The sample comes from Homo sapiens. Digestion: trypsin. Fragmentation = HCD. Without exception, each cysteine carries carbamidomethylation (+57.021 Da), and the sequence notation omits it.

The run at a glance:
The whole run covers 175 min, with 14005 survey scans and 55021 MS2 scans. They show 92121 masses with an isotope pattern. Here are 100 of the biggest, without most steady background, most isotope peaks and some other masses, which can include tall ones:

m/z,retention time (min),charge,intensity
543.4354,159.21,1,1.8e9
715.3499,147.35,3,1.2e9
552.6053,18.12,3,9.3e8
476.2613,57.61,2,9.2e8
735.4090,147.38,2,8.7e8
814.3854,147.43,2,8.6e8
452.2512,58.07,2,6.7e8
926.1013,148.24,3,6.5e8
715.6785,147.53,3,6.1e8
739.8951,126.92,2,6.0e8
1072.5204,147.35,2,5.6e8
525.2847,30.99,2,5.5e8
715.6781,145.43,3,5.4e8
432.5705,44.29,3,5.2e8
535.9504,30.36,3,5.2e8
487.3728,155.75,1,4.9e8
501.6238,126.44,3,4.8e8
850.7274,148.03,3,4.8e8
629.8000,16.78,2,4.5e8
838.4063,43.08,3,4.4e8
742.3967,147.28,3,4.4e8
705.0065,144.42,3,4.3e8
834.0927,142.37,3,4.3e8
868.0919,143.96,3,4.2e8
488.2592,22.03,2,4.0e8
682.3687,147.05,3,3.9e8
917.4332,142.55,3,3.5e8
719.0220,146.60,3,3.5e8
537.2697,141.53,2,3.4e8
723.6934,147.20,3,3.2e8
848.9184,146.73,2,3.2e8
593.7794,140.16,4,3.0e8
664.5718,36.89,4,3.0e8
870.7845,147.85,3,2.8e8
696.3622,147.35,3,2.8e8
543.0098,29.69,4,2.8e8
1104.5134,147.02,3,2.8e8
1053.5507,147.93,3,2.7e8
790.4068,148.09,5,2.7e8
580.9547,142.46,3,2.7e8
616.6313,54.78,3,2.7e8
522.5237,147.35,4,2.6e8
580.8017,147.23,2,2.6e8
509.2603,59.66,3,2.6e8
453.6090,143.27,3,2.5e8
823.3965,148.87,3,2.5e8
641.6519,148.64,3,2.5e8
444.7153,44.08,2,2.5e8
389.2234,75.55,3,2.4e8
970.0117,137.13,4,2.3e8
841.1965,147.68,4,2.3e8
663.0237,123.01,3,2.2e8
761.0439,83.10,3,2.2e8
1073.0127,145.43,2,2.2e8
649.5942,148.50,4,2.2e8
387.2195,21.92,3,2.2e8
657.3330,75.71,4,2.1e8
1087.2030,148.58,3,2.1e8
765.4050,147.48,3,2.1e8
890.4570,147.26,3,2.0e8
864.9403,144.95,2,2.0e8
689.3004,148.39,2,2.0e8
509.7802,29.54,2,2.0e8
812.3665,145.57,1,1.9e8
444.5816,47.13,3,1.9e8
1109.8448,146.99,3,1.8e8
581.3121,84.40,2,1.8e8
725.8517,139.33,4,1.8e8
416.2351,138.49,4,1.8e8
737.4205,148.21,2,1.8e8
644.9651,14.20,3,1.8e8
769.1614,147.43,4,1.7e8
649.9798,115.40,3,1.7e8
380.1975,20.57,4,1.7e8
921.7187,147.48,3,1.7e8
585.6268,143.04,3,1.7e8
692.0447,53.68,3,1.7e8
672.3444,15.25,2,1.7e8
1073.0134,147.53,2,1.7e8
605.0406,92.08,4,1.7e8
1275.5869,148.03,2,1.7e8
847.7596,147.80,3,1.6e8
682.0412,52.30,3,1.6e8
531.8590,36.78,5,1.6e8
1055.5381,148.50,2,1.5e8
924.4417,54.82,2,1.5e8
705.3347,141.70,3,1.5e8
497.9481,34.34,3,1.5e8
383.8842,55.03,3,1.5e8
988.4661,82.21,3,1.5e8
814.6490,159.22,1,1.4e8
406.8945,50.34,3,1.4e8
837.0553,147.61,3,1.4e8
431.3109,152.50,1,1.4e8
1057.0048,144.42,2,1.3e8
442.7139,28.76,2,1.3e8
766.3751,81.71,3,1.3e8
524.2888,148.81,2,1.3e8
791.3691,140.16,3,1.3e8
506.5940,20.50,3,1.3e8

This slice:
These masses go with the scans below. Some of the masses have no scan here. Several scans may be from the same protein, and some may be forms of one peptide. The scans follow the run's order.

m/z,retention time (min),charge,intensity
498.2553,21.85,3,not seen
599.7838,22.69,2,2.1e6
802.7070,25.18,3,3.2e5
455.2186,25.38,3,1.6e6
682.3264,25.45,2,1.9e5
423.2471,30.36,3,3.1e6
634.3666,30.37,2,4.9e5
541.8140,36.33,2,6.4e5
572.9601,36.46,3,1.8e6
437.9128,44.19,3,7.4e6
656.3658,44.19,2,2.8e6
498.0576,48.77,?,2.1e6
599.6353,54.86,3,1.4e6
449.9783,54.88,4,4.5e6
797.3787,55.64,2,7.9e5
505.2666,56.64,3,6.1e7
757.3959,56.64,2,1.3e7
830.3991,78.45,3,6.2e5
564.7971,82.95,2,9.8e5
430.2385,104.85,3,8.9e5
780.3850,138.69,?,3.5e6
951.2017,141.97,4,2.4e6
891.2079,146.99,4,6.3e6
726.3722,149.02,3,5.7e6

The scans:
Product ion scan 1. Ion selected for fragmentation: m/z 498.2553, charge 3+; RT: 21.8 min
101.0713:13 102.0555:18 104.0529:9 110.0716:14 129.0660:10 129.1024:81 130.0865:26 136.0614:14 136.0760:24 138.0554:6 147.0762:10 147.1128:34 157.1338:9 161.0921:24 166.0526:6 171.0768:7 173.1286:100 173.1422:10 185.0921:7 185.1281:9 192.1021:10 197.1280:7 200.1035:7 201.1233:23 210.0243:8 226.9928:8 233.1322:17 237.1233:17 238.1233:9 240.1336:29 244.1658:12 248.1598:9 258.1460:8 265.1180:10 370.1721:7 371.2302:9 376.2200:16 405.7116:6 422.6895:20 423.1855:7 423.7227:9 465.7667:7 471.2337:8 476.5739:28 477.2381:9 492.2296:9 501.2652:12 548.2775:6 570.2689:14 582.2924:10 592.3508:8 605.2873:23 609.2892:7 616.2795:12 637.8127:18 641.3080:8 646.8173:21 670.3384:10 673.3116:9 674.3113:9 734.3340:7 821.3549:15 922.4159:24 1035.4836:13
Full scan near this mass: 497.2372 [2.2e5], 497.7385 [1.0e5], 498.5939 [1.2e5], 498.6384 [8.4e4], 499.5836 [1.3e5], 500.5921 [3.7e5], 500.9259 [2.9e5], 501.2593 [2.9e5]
Labelled peaks: y1 +K at 147.1128; y2 +T at 248.1598; y4 +GA at 376.2200; y6 +GD at 548.2775; y7 +G at 605.2873; y8 +E at 734.3340; y9 +S at 821.3549; y10 +T at 922.4159; y11 +I at 1035.4836; y12++ +K at 582.2924; y13++ +E at 646.8173; b2 +TV at 201.1233; y1-H2O at 129.1024; y1-NH3 at 130.0865; y5-H2O++ at 237.1233; y13-H2O++ at 637.8127; a2 at 173.1286; int EKI at 371.2302; imm. E at 102.0555
Suggested sequence: TVEKITSEGGDGATK
P(correct): 99%
From: Neurofilament medium polypeptide (NEFM, P07197)

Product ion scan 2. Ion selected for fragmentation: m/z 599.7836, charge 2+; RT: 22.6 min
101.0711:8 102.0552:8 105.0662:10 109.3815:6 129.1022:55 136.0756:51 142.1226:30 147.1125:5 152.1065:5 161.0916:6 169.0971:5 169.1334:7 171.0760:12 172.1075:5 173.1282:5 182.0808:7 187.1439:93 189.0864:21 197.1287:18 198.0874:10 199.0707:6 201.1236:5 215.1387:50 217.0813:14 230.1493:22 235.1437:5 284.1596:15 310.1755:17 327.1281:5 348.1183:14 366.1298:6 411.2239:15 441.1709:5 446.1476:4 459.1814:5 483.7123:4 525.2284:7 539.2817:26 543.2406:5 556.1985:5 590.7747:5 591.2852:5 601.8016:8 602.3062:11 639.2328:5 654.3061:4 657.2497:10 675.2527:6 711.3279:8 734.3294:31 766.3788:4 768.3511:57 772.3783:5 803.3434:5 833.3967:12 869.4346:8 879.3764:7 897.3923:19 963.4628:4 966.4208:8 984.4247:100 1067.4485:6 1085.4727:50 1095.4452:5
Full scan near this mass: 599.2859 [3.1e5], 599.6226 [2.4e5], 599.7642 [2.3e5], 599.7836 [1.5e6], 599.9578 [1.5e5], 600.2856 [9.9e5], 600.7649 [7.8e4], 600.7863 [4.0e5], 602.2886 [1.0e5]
Labelled peaks: y1 +Y at 182.0808; y2 +K at 310.1755; y3 +T at 411.2239; y5 +GA at 539.2817; y6 +D at 654.3061; y7 +G at 711.3279; y8 +G at 768.3511; y9 +E at 897.3923; y10 +S at 984.4247; y11 +T at 1085.4727; y11++ at 543.2406; b2 +IT at 215.1387; y9-H2O at 879.3764; y10-H2O at 966.4208; y10-H2O++ at 483.7123; b2-H2O at 197.1287; b3-H2O at 284.1596; a2 at 187.1439; p-H2O++ at 590.7747; int TS-CO at 161.0916; int TS-H2O at 171.0760; int TS at 189.0864; int SE-H2O at 199.0707; int SE at 217.0813; int TK at 230.1493; imm. E at 102.0552; imm. Y at 136.0756
Suggested sequence: ITSEGGDGATKY
P(correct): 99%
From: Neurofilament medium polypeptide (NEFM, P07197)

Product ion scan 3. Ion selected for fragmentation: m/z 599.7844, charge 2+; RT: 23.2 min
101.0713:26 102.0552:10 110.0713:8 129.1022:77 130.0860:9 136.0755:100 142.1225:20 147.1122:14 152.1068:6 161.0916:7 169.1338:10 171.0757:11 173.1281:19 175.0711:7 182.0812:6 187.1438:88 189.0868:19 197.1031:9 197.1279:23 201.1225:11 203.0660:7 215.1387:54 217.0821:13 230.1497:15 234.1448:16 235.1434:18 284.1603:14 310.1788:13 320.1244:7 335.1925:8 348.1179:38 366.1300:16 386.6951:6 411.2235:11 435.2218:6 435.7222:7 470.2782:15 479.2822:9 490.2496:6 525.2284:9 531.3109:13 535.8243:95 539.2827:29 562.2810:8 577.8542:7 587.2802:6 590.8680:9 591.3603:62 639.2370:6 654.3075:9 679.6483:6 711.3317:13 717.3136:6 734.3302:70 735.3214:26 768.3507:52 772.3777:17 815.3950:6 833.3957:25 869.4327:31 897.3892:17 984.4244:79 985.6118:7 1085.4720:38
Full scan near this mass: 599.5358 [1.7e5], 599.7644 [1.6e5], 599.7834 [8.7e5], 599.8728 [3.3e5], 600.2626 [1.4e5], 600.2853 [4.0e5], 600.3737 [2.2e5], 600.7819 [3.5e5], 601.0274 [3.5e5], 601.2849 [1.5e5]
The same precursor as scan 2. Recurring here: scan 2's y3, y5, y6, y7, y8, y9, y10 and y11.
Labelled peaks: y1 +Y at 182.0812; y2 +K at 310.1788; y3 +T at 411.2235; y5 +GA at 539.2827; y6 +D at 654.3075; y7 +G at 711.3317; y8 +G at 768.3507; y9 +E at 897.3892; y10 +S at 984.4244; y11 +T at 1085.4720; b2 +IT at 215.1387; b2-H2O at 197.1279; b3-H2O at 284.1603; a2 at 187.1438; imm. E at 102.0552; imm. Y at 136.0755
Suggested sequence: ITSEGGDGATKY
P(correct): 99%
From: Neurofilament medium polypeptide (NEFM, P07197)

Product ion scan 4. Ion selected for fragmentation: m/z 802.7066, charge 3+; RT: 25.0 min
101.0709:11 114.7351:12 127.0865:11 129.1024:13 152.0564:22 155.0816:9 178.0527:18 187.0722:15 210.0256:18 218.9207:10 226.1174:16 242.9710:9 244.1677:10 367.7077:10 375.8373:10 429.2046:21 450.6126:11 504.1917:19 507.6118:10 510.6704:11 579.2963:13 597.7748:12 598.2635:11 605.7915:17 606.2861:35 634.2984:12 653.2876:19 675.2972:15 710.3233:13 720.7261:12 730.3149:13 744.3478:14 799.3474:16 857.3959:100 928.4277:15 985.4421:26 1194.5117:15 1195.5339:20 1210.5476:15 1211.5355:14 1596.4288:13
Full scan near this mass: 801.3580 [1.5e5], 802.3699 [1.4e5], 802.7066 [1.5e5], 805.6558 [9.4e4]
Labelled peaks: no ion series assigned
Suggested sequence: no confident match

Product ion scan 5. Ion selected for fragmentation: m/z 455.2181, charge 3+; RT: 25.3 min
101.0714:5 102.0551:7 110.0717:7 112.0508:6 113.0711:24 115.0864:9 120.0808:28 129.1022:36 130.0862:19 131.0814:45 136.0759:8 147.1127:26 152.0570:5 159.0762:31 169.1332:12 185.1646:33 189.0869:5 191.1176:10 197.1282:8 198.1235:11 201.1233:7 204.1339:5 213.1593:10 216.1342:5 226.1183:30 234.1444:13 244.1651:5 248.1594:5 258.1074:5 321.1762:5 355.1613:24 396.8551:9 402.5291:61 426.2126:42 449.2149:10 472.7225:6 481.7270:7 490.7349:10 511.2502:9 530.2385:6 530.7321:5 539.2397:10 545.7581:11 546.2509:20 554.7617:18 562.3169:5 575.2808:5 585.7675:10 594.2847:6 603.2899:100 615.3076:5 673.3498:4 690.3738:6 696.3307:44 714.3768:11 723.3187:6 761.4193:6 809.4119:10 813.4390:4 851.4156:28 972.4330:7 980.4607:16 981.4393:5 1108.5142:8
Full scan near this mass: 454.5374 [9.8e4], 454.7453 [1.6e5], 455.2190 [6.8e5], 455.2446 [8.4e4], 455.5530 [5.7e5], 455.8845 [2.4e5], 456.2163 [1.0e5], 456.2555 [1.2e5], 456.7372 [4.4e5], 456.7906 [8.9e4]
Labelled peaks: y1 +K at 147.1127; y2 +S at 234.1444; y7 at 851.4156; y7++ at 426.2126; y8 +E at 980.4607; y8++ at 490.7349; y9 +Q at 1108.5142; y9++ at 554.7617; y10++ +P at 603.2899; y10+++ at 402.5291; b2 +GT at 159.0762; y1-H2O at 129.1022; y1-NH3 at 130.0862; y2-H2O at 216.1342; y8-H2O++ at 481.7270; y9-H2O++ at 545.7581; y9-NH3++ at 546.2509; y10-H2O++ at 594.2847; a2 at 131.0814; p-H2O+++ at 449.2149; int PQ-CO at 198.1235; int PQ at 226.1183; int QE at 258.1074; int PQE at 355.1613; imm. Q at 101.0714; imm. E at 102.0551; imm. F at 120.0808
Suggested sequence: GTPQEPRCGFSK
P(correct): 99%
From: Glutaredoxin-3 (GLRX3, O76003)

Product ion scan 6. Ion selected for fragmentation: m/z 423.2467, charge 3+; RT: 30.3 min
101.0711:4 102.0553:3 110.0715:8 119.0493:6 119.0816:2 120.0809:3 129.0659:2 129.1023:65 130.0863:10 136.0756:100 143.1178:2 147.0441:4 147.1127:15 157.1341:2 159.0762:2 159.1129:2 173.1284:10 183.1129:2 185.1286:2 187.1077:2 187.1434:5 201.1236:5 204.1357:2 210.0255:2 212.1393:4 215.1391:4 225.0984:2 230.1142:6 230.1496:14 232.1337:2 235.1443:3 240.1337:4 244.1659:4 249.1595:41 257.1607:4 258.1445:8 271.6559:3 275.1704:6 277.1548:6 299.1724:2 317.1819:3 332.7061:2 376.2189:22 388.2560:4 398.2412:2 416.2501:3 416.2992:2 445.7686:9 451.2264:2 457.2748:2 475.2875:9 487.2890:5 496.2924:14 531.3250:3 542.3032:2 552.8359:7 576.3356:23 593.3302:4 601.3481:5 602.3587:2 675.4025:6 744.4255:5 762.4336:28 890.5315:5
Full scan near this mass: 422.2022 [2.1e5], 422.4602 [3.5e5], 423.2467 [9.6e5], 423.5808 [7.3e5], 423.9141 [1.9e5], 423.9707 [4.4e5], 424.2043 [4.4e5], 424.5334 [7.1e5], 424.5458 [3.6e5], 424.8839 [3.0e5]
Labelled peaks: y1 +K at 147.1127; y2 +Q at 275.1704; y3 +T at 376.2189; y4 +V at 475.2875; y5 +T at 576.3356; y6 +V at 675.4025; y7 +S at 762.4336; y8 +K at 890.5315; y8++ at 445.7686; y9++ +T at 496.2924; y10++ +I at 552.8359; b2 +YI at 277.1548; b5 +TKS at 593.3302; y1-H2O at 129.1023; y1-NH3 at 130.0863; y2-H2O at 257.1607; y2-NH3 at 258.1445; y4-H2O at 457.2748; y7-H2O at 744.4255; y9-H2O++ at 487.2890; a2 at 249.1595; int SV-CO at 159.1129; int VT-CO at 173.1284; int VT-H2O at 183.1129; int SV at 187.1077; int IT-CO at 187.1434; int VT at 201.1236; int TK-H2O at 212.1393; int IT at 215.1391; int TQ at 230.1142; int TK at 230.1496; int TKS-H2O at 299.1724; int TKS at 317.1819; int TKSV at 416.2501; imm. Q at 101.0711; imm. Y at 136.0756
Suggested sequence: YITKSVTVTQK
P(correct): 99%
From: Neurofilament medium polypeptide (NEFM, P07197)

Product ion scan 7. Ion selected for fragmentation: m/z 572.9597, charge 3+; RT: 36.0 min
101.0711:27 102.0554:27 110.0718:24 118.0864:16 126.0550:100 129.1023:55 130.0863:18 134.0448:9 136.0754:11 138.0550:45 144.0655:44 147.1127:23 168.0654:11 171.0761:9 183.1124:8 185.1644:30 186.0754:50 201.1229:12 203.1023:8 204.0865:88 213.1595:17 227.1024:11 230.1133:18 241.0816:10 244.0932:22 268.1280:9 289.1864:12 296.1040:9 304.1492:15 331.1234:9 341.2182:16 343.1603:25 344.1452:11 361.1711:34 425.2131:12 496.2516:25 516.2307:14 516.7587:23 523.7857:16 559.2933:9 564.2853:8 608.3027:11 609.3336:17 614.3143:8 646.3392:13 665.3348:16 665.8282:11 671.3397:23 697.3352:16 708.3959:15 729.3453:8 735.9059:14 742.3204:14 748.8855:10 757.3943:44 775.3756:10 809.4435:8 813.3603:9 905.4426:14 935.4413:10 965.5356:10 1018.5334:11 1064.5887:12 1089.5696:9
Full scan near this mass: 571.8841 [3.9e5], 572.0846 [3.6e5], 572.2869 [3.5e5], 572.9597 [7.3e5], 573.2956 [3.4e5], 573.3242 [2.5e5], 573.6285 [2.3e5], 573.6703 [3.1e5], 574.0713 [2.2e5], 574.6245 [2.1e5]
Labelled peaks: y1 +D at 134.0448; y8 at 905.4426; y9 +I at 1018.5334; y10 +A at 1089.5696; b2 +VT at 201.1229; b4 +SH at 425.2131; b5 +A at 496.2516; b6 +I at 609.3336; b7 +V at 708.3959; b9 +KE at 965.5356; b10 +V at 1064.5887; y3-H2O at 331.1234; b2-H2O at 183.1124; HexNAc fragment oxonium at 138.0550; HexNAc fragment oxonium at 144.0655; HexNAc-2H2O oxonium at 168.0654; HexNAc-H2O oxonium at 186.0754; HexNAc oxonium at 204.0865; Y0++ at 757.3943; imm. Q at 101.0711; imm. E at 102.0554; imm. H at 110.0718
Suggested sequence: VTSHAIVKEVTQSD with O-linked sugar of composition HexNAc1 (+203.079 Da); the site is not settled
P(correct): 90%
From: Neurofilament medium polypeptide (NEFM, P07197)

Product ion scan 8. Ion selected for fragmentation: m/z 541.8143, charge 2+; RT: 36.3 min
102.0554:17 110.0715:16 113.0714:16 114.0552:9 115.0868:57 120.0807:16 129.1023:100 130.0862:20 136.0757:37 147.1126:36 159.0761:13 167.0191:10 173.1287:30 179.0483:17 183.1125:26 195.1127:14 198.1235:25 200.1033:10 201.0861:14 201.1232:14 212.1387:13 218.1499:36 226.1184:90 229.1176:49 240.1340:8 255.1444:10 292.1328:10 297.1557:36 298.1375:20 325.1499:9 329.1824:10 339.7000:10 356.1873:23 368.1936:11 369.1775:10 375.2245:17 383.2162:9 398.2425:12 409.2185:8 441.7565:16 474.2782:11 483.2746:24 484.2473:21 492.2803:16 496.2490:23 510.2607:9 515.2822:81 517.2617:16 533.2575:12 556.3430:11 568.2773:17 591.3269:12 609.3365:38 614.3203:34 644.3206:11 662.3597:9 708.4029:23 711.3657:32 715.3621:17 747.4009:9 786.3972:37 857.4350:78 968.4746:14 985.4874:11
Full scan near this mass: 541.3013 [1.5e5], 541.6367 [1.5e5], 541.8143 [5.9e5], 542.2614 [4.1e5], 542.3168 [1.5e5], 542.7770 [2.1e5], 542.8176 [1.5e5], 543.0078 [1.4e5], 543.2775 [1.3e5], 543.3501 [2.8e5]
Labelled peaks: y3 +KEV at 375.2245; y7++ at 398.2425; y8++ +S at 441.7565; y9++ +T at 492.2803; b2 +VT at 201.1232; b5 +SHA at 496.2490; b6 +I at 609.3365; b7 +V at 708.4029; b9++ +KE at 483.2746; y2-H2O at 229.1176; b2-H2O at 183.1125; b6-H2O at 591.3269; a2 at 173.1287; int SHAI at 409.2185; imm. E at 102.0554; imm. H at 110.0715
Suggested sequence: VTSHAIVKEV
P(correct): 99%
From: Neurofilament medium polypeptide (NEFM, P07197)

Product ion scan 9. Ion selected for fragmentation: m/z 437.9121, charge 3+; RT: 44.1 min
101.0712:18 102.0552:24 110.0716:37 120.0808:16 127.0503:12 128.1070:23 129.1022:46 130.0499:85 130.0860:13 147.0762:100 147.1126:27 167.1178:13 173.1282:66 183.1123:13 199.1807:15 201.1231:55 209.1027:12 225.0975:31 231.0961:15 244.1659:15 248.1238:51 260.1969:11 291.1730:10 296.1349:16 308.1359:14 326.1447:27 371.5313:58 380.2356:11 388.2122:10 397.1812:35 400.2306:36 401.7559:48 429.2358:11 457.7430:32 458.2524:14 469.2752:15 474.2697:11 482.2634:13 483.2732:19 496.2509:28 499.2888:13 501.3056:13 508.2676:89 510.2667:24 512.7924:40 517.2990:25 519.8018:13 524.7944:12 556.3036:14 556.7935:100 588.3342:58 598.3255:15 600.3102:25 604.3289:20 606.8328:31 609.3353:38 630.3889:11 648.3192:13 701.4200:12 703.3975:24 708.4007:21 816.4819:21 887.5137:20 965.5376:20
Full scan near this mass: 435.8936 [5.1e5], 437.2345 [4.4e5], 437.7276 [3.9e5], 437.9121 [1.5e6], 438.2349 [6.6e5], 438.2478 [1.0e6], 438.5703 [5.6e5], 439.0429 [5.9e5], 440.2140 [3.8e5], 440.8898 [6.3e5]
Compared with scan 8, this peptide measures about 229.10 Da heavier. Shared peaks include scan 8's b2, b5, b6, b7 and b9++. Moved by the same mass, divided by the ion's charge: scan 8's y3 to 604.3289 (y5 here), y7++ to 512.7924 (y9++ here), y8++ to 556.3036 (y10++ here), y9++ to 606.8328 (y11++ here).
Labelled peaks: y1 +Q at 147.0762; y2 +T at 248.1238; y5 +KEV at 604.3289; y6 +V at 703.3975; y7 +I at 816.4819; y8 +A at 887.5137; y9++ +H at 512.7924; y10++ +S at 556.3036; y11++ +T at 606.8328; b2 +VT at 201.1231; b5 +SHA at 496.2509; b6 +I at 609.3353; b7 +V at 708.4007; b9 +KE at 965.5376; b9++ at 483.2732; y1-NH3 at 130.0499; y2-NH3 at 231.0961; y7-NH3++ at 400.2306; b2-H2O at 183.1123; b9-H2O++ at 474.2697; a2 at 173.1282; int HA at 209.1027; int SH at 225.0975; int SHA at 296.1349; int TSH-H2O at 308.1359; int TSH at 326.1447; int TSHA at 397.1812; imm. Q at 101.0712; imm. E at 102.0552; imm. H at 110.0716
Suggested sequence: VTSHAIVKEVTQ
P(correct): 99%
From: Neurofilament medium polypeptide (NEFM, P07197)

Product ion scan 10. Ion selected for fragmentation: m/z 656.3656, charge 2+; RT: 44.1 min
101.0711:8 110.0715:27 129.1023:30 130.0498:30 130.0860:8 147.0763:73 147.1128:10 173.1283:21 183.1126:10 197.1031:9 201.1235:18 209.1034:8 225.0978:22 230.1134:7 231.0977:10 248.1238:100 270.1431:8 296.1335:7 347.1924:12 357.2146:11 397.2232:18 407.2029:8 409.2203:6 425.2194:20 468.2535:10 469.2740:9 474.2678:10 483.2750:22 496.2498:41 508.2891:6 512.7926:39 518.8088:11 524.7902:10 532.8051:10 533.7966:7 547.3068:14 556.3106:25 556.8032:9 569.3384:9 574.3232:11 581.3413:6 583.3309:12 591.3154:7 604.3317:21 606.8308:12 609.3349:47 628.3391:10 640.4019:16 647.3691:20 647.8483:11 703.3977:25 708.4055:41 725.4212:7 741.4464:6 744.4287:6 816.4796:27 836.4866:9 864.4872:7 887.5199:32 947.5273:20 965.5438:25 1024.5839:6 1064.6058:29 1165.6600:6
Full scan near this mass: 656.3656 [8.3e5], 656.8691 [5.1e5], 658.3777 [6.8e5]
The same neutral mass as scan 9, at another charge and at about the same time. Recurring here: scan 9's y2, y5, y6, y7, y8, y9++, y10++ and y11++.
Labelled peaks: y1 +Q at 147.0763; y2 +T at 248.1238; y3 +V at 347.1924; y5 +KE at 604.3317; y6 +V at 703.3977; y7 +I at 816.4796; y8 +A at 887.5199; y9 +H at 1024.5839; y9++ at 512.7926; y10++ +S at 556.3106; y11++ +T at 606.8308; b2 +VT at 201.1235; b4 +SH at 425.2194; b5 +A at 496.2498; b6 +I at 609.3349; b7 +V at 708.4055; b8 +K at 836.4866; b9 +E at 965.5438; b9++ at 483.2750; b10 +V at 1064.6058; b10++ at 532.8051; b11 +T at 1165.6600; b11++ at 583.3309; y1-NH3 at 130.0498; y2-H2O at 230.1134; y2-NH3 at 231.0977; y10-H2O++ at 547.3068; b2-H2O at 183.1126; b3-H2O at 270.1431; b4-H2O at 407.2029; b6-H2O at 591.3154; b9-H2O at 947.5273; b9-H2O++ at 474.2678; b11-H2O++ at 574.3232; a2 at 173.1283; a5 at 468.2535; a6 at 581.3413; p-H2O++ at 647.3691; p-NH3++ at 647.8483; int SH-CO at 197.1031; int HA at 209.1034; int SH at 225.0978; int SHA at 296.1335; int VKE at 357.2146; int SHAI at 409.2203; imm. Q at 101.0711; imm. H at 110.0715
Suggested sequence: VTSHAIVKEVTQ
P(correct): 99%
From: Neurofilament medium polypeptide (NEFM, P07197)

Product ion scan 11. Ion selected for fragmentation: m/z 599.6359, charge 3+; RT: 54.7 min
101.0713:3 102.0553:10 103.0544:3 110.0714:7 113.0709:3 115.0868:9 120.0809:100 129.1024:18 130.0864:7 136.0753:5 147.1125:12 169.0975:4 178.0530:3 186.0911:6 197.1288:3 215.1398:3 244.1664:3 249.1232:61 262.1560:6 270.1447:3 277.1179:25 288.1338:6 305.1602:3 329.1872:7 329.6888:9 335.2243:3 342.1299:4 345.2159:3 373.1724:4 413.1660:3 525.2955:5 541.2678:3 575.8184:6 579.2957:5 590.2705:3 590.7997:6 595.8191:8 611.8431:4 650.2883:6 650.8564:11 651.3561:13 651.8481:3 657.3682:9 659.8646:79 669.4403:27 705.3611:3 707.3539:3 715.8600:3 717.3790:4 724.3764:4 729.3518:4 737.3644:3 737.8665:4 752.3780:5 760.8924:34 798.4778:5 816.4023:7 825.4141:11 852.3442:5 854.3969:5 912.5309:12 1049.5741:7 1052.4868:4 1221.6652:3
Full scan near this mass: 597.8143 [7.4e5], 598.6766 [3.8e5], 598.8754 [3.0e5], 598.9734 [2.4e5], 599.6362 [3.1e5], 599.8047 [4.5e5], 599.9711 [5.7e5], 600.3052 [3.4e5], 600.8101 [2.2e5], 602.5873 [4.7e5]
Labelled peaks: y1 +K at 147.1125; y6 at 669.4403; y6++ at 335.2243; y7 +E at 798.4778; y8 +N at 912.5309; y9 +H at 1049.5741; y9++ at 525.2955; y10++ +T at 575.8184; y11 +A at 1221.6652; y12++ +P at 659.8646; y13++ +D at 717.3790; y14++ +S at 760.8924; y15++ +E at 825.4141; b2 +FE at 277.1179; y1-H2O at 129.1024; y1-NH3 at 130.0864; y12-H2O++ at 650.8564; y12-NH3++ at 651.3561; y14-NH3++ at 752.3780; y15-H2O++ at 816.4023; a2 at 249.1232; int PA at 169.0975; int PAT at 270.1447; int PATHNE at 650.2883; imm. E at 102.0553; imm. H at 110.0714; imm. F at 120.0809
Suggested sequence: FESDPATHNEPGVRLK
P(correct): 99%
From: Septin-11 (SEPTIN11, Q9NVA2)

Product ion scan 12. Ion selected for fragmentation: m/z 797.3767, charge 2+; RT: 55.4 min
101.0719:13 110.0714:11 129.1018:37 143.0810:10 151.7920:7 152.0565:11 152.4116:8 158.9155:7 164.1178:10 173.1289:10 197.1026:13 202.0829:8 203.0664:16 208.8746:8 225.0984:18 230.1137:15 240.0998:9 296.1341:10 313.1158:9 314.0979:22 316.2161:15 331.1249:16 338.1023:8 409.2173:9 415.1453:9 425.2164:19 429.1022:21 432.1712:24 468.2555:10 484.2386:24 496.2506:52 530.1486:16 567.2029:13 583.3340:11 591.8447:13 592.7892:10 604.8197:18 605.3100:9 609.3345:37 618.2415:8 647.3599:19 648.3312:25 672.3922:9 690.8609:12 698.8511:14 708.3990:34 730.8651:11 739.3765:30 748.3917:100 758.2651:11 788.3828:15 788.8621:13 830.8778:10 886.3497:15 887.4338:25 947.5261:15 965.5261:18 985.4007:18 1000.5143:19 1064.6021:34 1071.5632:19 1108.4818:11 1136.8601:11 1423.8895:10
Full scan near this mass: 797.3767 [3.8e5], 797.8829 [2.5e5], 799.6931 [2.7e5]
Relative to scan 10, this peptide measures about 282.02 Da heavier. The peaks in common include scan 10's b4, b5, b6, b7, b9, b10 and b11++. Moved by the same mass: that scan's y1 to 429.1022 (y3 here), y2 to 530.1486 (y4 here), y5 to 886.3497 (y7 here).
Labelled peaks: y3 +QS[+79.9663]D at 429.1022; y4 +T at 530.1486; y6 +EV at 758.2651; y7 +K at 886.3497; b4 at 425.2164; b5 +A at 496.2506; b6 +I at 609.3345; b7 +V at 708.3990; b9 +KE at 965.5261; b10 +V at 1064.6021; b11++ +T at 583.3340; b12++ +Q at 647.3599; b13++ +S[+79.9663] at 730.8651; y2-H3PO4 at 203.0664; y3-H3PO4 at 331.1249; y4-H3PO4 at 432.1712; y8-H3PO4 at 887.4338; y9-H3PO4 at 1000.5143; y10-H3PO4 at 1071.5632; y11-H3PO4++ at 604.8197; y12-H3PO4++ at 648.3312; y13-H3PO4++ at 698.8511; b9-H2O at 947.5261; a2 at 173.1289; a5 at 468.2555; p-H3PO4++ at 748.3917; p-H2O++ at 788.3828; p-NH3++ at 788.8621; int SH-CO at 197.1026; int SH at 225.0984; int TQ at 230.1137; int SHA at 296.1341; int SHAI at 409.2173; imm. Q at 101.0719; imm. H at 110.0714
Suggested sequence: VTSHAIVKEVTQS[+79.9663]D
P(correct): 98%
From: Neurofilament medium polypeptide (NEFM, P07197)

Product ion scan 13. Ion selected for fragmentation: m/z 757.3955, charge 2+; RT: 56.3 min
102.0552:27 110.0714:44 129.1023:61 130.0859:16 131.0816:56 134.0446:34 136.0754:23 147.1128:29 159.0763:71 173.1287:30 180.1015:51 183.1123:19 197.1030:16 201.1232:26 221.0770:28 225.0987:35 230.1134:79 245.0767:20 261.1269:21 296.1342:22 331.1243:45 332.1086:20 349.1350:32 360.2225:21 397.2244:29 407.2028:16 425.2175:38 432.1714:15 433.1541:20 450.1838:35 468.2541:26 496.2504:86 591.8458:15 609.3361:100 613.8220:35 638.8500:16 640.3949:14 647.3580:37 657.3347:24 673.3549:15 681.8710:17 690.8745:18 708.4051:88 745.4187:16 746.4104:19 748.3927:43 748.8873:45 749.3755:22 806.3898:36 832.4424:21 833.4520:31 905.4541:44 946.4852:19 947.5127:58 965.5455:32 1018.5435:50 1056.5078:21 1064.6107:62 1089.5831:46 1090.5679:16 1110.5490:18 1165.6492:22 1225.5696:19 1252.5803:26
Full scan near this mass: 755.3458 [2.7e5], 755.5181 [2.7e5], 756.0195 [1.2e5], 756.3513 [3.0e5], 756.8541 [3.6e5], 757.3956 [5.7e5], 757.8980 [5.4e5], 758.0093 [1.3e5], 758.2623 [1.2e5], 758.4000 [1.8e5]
Relative to scan 12, this peptide measures about 79.96 Da lighter. Shared peaks include scan 12's b4, b5, b6, b7, b9, b10 and b12++. Shifted by that mass, divided by the ion's charge: scan 12's b13++ to 690.8745, y3 to 349.1350, y4 to 450.1838, y7 to 806.3898.
Labelled peaks: y1 +D at 134.0446; y2 +S at 221.0770; y3 +Q at 349.1350; y4 +T at 450.1838; y7 +KEV at 806.3898; y8 +V at 905.4541; y9 +I at 1018.5435; y10 +A at 1089.5831; y11++ +H at 613.8220; y12++ +S at 657.3347; b2 +VT at 201.1232; b4 +SH at 425.2175; b5 +A at 496.2504; b6 +I at 609.3361; b7 +V at 708.4051; b9 +KE at 965.5455; b10 +V at 1064.6107; b11 +T at 1165.6492; b12++ +Q at 647.3580; b13++ +S at 690.8745; y3-H2O at 331.1243; y3-NH3 at 332.1086; y4-H2O at 432.1714; y4-NH3 at 433.1541; b2-H2O at 183.1123; b4-H2O at 407.2028; b12-NH3++ at 638.8500; b13-H2O++ at 681.8710; a2 at 173.1287; a5 at 468.2541; p-H2O++ at 748.3927; p-NH3++ at 748.8873; int SH-CO at 197.1030; int SH at 225.0987; int TQ at 230.1134; int SHA at 296.1342; imm. E at 102.0552; imm. H at 110.0714
Suggested sequence: VTSHAIVKEVTQSD
P(correct): 99%
From: Neurofilament medium polypeptide (NEFM, P07197)

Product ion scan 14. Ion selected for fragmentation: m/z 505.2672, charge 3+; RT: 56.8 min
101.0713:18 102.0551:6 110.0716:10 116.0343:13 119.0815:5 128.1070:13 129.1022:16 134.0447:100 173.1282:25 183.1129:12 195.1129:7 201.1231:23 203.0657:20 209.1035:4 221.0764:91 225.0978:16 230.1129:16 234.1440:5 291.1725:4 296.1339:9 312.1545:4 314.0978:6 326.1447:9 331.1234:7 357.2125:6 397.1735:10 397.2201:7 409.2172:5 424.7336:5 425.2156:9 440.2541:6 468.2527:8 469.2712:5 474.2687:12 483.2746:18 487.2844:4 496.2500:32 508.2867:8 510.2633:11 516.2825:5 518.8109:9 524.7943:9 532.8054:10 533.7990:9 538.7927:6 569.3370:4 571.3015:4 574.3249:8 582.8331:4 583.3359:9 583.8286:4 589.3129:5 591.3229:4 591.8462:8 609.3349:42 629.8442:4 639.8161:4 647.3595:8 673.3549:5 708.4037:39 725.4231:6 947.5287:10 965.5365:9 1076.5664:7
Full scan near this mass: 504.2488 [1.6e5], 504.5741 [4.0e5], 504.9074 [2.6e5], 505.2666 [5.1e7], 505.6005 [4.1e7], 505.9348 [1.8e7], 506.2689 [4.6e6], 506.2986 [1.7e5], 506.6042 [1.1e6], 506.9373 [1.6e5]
The same neutral mass as scan 13, in a different charge state. Shared peaks include that scan's b4, b5, b6, b7, b9, b12++, y1 and y2.
Labelled peaks: y1 +D at 134.0447; y2 +S at 221.0764; b2 +VT at 201.1231; b4 +SH at 425.2156; b5 +A at 496.2500; b6 +I at 609.3349; b7 +V at 708.4037; b9 +KE at 965.5365; b9++ at 483.2746; b10++ +V at 532.8054; b11++ +T at 583.3359; b12++ +Q at 647.3595; y1-H2O at 116.0343; y2-H2O at 203.0657; y3-H2O at 331.1234; b2-H2O at 183.1129; b6-H2O at 591.3229; b9-H2O at 947.5287; b9-H2O++ at 474.2687; b11-H2O++ at 574.3249; a2 at 173.1282; a4 at 397.2201; a5 at 468.2527; int HA at 209.1035; int SH at 225.0978; int TQ at 230.1129; int SHA at 296.1339; int TSH at 326.1447; int VKE at 357.2125; int SHAI at 409.2172; imm. Q at 101.0713; imm. E at 102.0551; imm. H at 110.0716
Suggested sequence: VTSHAIVKEVTQSD
P(correct): 99%
From: Neurofilament medium polypeptide (NEFM, P07197)

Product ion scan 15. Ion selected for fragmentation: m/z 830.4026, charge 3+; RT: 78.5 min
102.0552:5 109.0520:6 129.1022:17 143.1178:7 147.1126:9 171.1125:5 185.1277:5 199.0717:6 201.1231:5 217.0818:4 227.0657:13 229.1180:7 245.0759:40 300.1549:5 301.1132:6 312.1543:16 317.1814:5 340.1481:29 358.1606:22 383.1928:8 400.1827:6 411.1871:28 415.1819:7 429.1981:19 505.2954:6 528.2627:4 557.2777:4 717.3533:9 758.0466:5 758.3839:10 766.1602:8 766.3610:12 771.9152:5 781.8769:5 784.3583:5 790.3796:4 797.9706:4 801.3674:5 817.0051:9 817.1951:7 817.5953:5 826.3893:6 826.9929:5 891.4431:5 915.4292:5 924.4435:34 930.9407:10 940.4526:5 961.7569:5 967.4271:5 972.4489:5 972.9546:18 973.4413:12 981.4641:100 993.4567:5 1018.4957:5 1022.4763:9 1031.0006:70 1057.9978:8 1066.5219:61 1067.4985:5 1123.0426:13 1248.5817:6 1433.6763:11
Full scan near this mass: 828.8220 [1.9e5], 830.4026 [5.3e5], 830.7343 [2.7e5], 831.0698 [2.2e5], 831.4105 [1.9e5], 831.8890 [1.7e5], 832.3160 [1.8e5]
Labelled peaks: y1 +K at 147.1126; y4 +TKE at 505.2954; y7 +EQE at 891.4431; y10 +EEV at 1248.5817; y12++ +GK at 717.3533; y13++ +E at 781.8769; y16++ +GEV at 924.4435; y17++ +N at 981.4641; y18++ +V at 1031.0006; y19++ +A at 1066.5219; y20++ +I at 1123.0426; b2 +ED at 245.0759; b3 +I at 358.1606; b4 +A at 429.1981; b5 +V at 528.2627; y1-H2O at 129.1022; y16-H2O++ at 915.4292; y17-H2O++ at 972.4489; y17-NH3++ at 972.9546; y18-NH3++ at 1022.4763; y19-NH3++ at 1057.9978; b2-H2O at 227.0657; b3-H2O at 340.1481; b4-H2O at 411.1871; a1 at 102.0552; a2 at 217.0818; int AV-CO at 143.1178; int AV at 171.1125; int IA at 185.1277; int DI-CO at 201.1231; int DI at 229.1180; int DIA at 300.1549; int NGE at 301.1132; int VNGE at 400.1827; int GEVE at 415.1819
Suggested sequence: EDIAVNGEVEGKEEVEQETKEK
P(correct): 99%
From: Neurofilament medium polypeptide (NEFM, P07197)

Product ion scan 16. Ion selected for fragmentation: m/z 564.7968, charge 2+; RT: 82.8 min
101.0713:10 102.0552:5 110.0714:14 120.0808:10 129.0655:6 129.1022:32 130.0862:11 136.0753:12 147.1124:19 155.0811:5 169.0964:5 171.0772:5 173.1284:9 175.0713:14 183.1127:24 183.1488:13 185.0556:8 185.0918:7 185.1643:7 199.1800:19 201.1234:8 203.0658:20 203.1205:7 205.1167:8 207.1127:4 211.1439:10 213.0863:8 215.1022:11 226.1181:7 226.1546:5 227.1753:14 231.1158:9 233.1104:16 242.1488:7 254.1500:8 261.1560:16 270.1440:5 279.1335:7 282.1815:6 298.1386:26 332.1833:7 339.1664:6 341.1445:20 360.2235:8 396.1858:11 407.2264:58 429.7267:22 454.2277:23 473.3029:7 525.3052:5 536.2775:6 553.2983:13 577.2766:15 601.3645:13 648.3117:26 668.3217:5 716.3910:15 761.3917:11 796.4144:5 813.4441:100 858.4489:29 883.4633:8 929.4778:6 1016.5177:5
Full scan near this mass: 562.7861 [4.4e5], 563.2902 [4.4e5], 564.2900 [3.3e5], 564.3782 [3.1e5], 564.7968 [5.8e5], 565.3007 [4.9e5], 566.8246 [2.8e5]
Labelled peaks: y1 +K at 147.1124; y2 +N at 261.1560; y3 +V at 360.2235; y4 +L at 473.3029; y5 +Q at 601.3645; y6 +D at 716.3910; y7 +P at 813.4441; y7++ at 407.2264; b2 +DS at 203.0658; y1-H2O at 129.1022; y1-NH3 at 130.0862; y7-NH3 at 796.4144; b2-H2O at 185.0556; b3-H2O at 298.1386; a2 at 175.0713; int PDQ at 341.1445; int LPDQ at 454.2277; int PDQLV at 553.2983; imm. Q at 101.0713
Suggested sequence: DSLPDQLVNK
P(correct): 99%
From: Septin-11 (SEPTIN11, Q9NVA2) (or a close relative)

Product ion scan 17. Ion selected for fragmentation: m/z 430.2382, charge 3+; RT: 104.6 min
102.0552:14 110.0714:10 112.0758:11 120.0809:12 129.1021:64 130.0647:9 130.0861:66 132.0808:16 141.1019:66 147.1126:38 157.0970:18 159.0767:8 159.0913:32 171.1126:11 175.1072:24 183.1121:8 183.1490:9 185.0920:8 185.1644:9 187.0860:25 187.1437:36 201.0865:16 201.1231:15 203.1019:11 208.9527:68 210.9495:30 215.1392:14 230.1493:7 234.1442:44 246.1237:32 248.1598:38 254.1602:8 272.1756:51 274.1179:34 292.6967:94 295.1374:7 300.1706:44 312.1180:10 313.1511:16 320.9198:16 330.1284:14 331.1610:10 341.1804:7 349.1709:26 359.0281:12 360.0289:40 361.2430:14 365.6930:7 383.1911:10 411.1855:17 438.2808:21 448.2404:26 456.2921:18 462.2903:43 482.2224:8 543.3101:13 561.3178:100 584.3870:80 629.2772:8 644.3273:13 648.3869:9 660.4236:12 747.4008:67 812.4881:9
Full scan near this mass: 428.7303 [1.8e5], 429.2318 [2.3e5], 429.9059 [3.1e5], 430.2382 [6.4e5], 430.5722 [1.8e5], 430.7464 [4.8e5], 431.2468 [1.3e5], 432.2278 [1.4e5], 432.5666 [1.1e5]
Labelled peaks: y1 +K at 147.1126; y2 +T at 248.1598; y3 +I at 361.2430; y4 +T at 462.2903; y6 +VV at 660.4236; b3 +EEA at 330.1284; b6 +VAE at 629.2772; y1-H2O at 129.1021; y1-NH3 at 130.0861; y2-H2O at 230.1493; y5-H2O++ at 272.1756; b3-H2O at 312.1180; b4-H2O at 411.1855; b5-H2O at 482.2224; a1 at 102.0552
Suggested sequence: EEAVAEVVTITK
P(correct): 98%
From: Neurofilament medium polypeptide (NEFM, P07197)

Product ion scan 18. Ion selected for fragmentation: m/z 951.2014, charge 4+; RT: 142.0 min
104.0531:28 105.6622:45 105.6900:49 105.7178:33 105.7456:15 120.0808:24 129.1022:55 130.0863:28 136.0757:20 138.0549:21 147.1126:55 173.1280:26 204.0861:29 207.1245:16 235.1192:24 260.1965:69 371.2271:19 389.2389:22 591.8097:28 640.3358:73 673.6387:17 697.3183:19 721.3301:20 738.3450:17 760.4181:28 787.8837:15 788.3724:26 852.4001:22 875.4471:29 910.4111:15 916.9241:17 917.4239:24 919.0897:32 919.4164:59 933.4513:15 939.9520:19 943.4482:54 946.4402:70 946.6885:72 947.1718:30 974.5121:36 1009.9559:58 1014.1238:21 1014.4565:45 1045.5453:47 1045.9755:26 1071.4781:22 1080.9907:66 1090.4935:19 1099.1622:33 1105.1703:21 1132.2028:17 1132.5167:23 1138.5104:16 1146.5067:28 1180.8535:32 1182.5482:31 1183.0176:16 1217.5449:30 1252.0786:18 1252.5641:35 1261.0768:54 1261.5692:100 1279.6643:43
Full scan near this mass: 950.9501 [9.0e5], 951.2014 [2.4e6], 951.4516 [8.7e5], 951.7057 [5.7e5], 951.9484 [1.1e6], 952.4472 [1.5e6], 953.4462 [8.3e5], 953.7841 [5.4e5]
Labelled peaks: y1 +K at 147.1126; y2 +L at 260.1965; y3 +E at 389.2389; y7 at 760.4181; y8 +D at 875.4471; y9 +V at 974.5121; y10 +A at 1045.5453; y11++ +H at 591.8097; y12 +P at 1279.6643; y12++ at 640.3358; b12++ at 738.3450; b13++ +V at 787.8837; b14++ +E at 852.4001; b15++ +E at 916.9241; b17++ +AD at 1009.9559; b17+++ at 673.6387; b18+++ +A at 697.3183; b19++ +A at 1080.9907; b20++ +M at 1146.5067; b22++ +AA at 1217.5449; b23++ +S at 1261.0768; b25+++ +PH at 919.0897; b28+++ +AVD at 1014.1238; b33+++ at 1180.8535; y1-H2O at 129.1022; y1-NH3 at 130.0863; y3-H2O at 371.2271; y19-H2O++ at 939.9520; b23-NH3++ at 1252.5641; p-NH3++++ at 946.4402; int PH-CO at 207.1245; int PH at 235.1192; imm. M at 104.0531; imm. F at 120.0808; imm. Y at 136.0757; b15++ isotope at 917.4239; b25+++ isotope at 919.4164; p-NH3++++ isotope at 946.6885; b28+++ isotope at 1014.4565; b23++ isotope at 1261.5692
Suggested sequence: RSRCFGFVTYSNVEEADAAMAASPHAVDGNTVELK with an M+2 precursor
P(correct): 99%
From: Heterogeneous nuclear ribonucleoprotein A0 (HNRNPA0, Q13151)

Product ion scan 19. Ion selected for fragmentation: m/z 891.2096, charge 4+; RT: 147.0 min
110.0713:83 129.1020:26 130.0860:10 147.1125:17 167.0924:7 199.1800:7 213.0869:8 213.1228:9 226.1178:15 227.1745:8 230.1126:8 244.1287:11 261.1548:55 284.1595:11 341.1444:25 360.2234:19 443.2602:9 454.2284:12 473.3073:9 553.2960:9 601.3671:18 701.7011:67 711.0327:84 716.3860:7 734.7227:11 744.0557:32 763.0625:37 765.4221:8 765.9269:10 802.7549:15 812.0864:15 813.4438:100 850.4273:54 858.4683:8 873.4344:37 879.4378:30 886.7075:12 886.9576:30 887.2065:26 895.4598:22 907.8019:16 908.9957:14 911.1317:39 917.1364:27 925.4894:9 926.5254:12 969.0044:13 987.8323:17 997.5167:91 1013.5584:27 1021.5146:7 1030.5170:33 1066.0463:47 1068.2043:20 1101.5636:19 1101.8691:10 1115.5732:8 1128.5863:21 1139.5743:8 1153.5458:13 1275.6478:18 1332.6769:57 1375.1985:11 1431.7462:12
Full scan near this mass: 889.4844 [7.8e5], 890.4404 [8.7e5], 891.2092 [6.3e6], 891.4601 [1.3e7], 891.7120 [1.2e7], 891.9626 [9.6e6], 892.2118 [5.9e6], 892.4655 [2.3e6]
Compared with scan 16, the neutral mass is about 2433.23 Da heavier. The peaks in common include scan 16's y1, y2, y3, y4, y5, y6 and y7.
Labelled peaks: y1 +K at 147.1125; y2 +N at 261.1548; y3 +V at 360.2234; y4 +L at 473.3073; y5 +Q at 601.3671; y6 +D at 716.3860; y7 +P at 813.4438; y8 +L at 926.5254; y9 +S at 1013.5584; y10 +D at 1128.5863; y11 +F at 1275.6478; y12 +G at 1332.6769; y13 +V at 1431.7462; b9 at 895.4598; b11 +EE at 1153.5458; b17++ at 925.4894; b18++ +S at 969.0044; b19++ +G at 997.5167; b20++ +H at 1066.0463; b20+++ at 711.0327; b21++ +V at 1115.5732; b21+++ at 744.0557; b22+++ +G at 763.0625; b23+++ +F at 812.0864; b24+++ +D at 850.4273; b25+++ +S at 879.4378; b26++ +L at 1375.1985; b26+++ at 917.1364; b28+++ +PD at 987.8323; b29+++ +Q at 1030.5170; b30+++ +L at 1068.2043; y1-H2O at 129.1020; y1-NH3 at 130.0860; y2-NH3 at 244.1287; y21-H2O++ at 1139.5743; p-H2O++++ at 886.7075; p-NH3++++ at 886.9576; int PD at 213.0869; int PDQ at 341.1444; int LPDQ at 454.2284; int PDQLV at 553.2960; imm. H at 110.0713; p-NH3++++ isotope at 887.2065
Suggested sequence: [+43.0058]-AVAVGRPSNEELRNLSLSGHVGFDSLPDQLVNK
P(correct): 60%
From: Septin-11 (SEPTIN11, Q9NVA2), if the peptide is right

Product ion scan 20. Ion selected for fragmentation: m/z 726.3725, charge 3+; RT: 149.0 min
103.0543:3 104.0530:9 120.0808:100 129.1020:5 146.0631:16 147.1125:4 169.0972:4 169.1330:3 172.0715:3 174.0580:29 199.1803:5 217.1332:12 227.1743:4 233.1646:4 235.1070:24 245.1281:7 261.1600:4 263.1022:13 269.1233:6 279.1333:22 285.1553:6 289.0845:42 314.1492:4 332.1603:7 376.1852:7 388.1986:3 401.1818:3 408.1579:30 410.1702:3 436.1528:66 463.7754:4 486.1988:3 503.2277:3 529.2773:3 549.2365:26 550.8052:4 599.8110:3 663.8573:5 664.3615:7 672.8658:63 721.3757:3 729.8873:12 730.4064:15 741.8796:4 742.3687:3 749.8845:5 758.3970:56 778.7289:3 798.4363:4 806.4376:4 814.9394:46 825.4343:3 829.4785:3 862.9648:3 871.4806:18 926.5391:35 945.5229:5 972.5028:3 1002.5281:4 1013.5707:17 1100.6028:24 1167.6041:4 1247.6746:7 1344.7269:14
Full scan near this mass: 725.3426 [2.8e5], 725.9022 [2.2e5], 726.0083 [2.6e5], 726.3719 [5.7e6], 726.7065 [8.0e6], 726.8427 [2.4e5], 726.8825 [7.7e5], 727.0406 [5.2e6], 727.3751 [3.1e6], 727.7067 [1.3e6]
Labelled peaks: y1 +K at 147.1125; y8 at 926.5391; y8++ at 463.7754; y9 +S at 1013.5707; y10 +S at 1100.6028; y10++ at 550.8052; y11 +F at 1247.6746; y12 +P at 1344.7269; y12++ at 672.8658; y13++ +N at 729.8873; y14++ +G at 758.3970; y15++ +L at 814.9394; y16++ +L at 871.4806; y18++ +DF at 1002.5281; b1 +[+42.0106]-M at 174.0580; b2 +D at 289.0845; b3 +F at 436.1528; b4 +L at 549.2365; y1-H2O at 129.1020; y12-H2O++ at 663.8573; y13-NH3++ at 721.3757; y14-NH3++ at 749.8845; y16-NH3++ at 862.9648; a1 at 146.0631; a3 at 408.1579; int GN at 172.0715; int LL-CO at 199.1803; int PF-CO at 217.1332; int LL at 227.1743; int FL-CO at 233.1646; int FS at 235.1070; int PF at 245.1281; int FL at 261.1600; int DF at 263.1022; int GNP at 269.1233; int LGN at 285.1553; int PFS-H2O at 314.1492; int PFS at 332.1603; int DFL at 376.1852; imm. M at 104.0530; imm. F at 120.0808; y12-H2O++ isotope at 664.3615
Suggested sequence: [+42.0106]-MDFLLGNPFSSPVGQRIEK
P(correct): 99%
From: Target of Myb1 membrane trafficking protein (TOM1, O60784)

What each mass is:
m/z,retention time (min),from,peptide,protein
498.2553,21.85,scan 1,TVEKITSEGGDGATK,NEFM
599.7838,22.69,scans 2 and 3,ITSEGGDGATKY,NEFM
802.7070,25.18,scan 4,unknown,-
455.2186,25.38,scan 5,GTPQEPRCGFSK,GLRX3
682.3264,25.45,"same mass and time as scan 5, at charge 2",GTPQEPRCGFSK,GLRX3
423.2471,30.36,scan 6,YITKSVTVTQK,NEFM
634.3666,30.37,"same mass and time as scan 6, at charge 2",YITKSVTVTQK,NEFM
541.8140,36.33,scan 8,VTSHAIVKEV,NEFM
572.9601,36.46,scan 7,"VTSHAIVKEVTQSD plus O-linked sugar of composition HexNAc1 (+203.079 Da), site not determined",NEFM
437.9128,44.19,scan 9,VTSHAIVKEVTQ,NEFM
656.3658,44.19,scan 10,VTSHAIVKEVTQ,NEFM
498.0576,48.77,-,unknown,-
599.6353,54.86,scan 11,FESDPATHNEPGVRLK,SEPTIN11
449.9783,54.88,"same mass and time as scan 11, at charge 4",FESDPATHNEPGVRLK,SEPTIN11
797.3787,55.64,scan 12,VTSHAIVKEVTQS[+79.9663]D,NEFM
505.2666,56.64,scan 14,VTSHAIVKEVTQSD,NEFM
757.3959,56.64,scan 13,VTSHAIVKEVTQSD,NEFM
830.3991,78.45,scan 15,EDIAVNGEVEGKEEVEQETKEK,NEFM
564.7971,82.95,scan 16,DSLPDQLVNK,SEPTIN11 (or a close relative)
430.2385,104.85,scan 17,EEAVAEVVTITK,NEFM
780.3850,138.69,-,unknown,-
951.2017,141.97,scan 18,RSRCFGFVTYSNVEEADAAMAASPHAVDGNTVELK with an M+2 precursor,HNRNPA0
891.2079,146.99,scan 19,[+43.0058]-AVAVGRPSNEELRNLSLSGHVGFDSLPDQLVNK (uncertain),"SEPTIN11, if the peptide is right"
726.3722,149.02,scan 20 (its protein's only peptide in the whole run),[+42.0106]-MDFLLGNPFSSPVGQRIEK,TOM1 (rests on one peptide)

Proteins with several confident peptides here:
- Scans 1, 2, 3, 6, 7, 8, 9, 10, 12, 13, 14, 15 and 17: 8 peptides of Neurofilament medium polypeptide (NEFM, P07197). These scans cover residues 740-751, 798-819, 857-882 and 903-916 of its 916 residues.
- Scans 11 and 16: 2 peptides of Septin-11 (SEPTIN11, Q9NVA2). These scans cover residues 25-34 and 66-81 of its 429 residues. 1 of the peptides could also come from a close relative. Scan 19 may belong here too.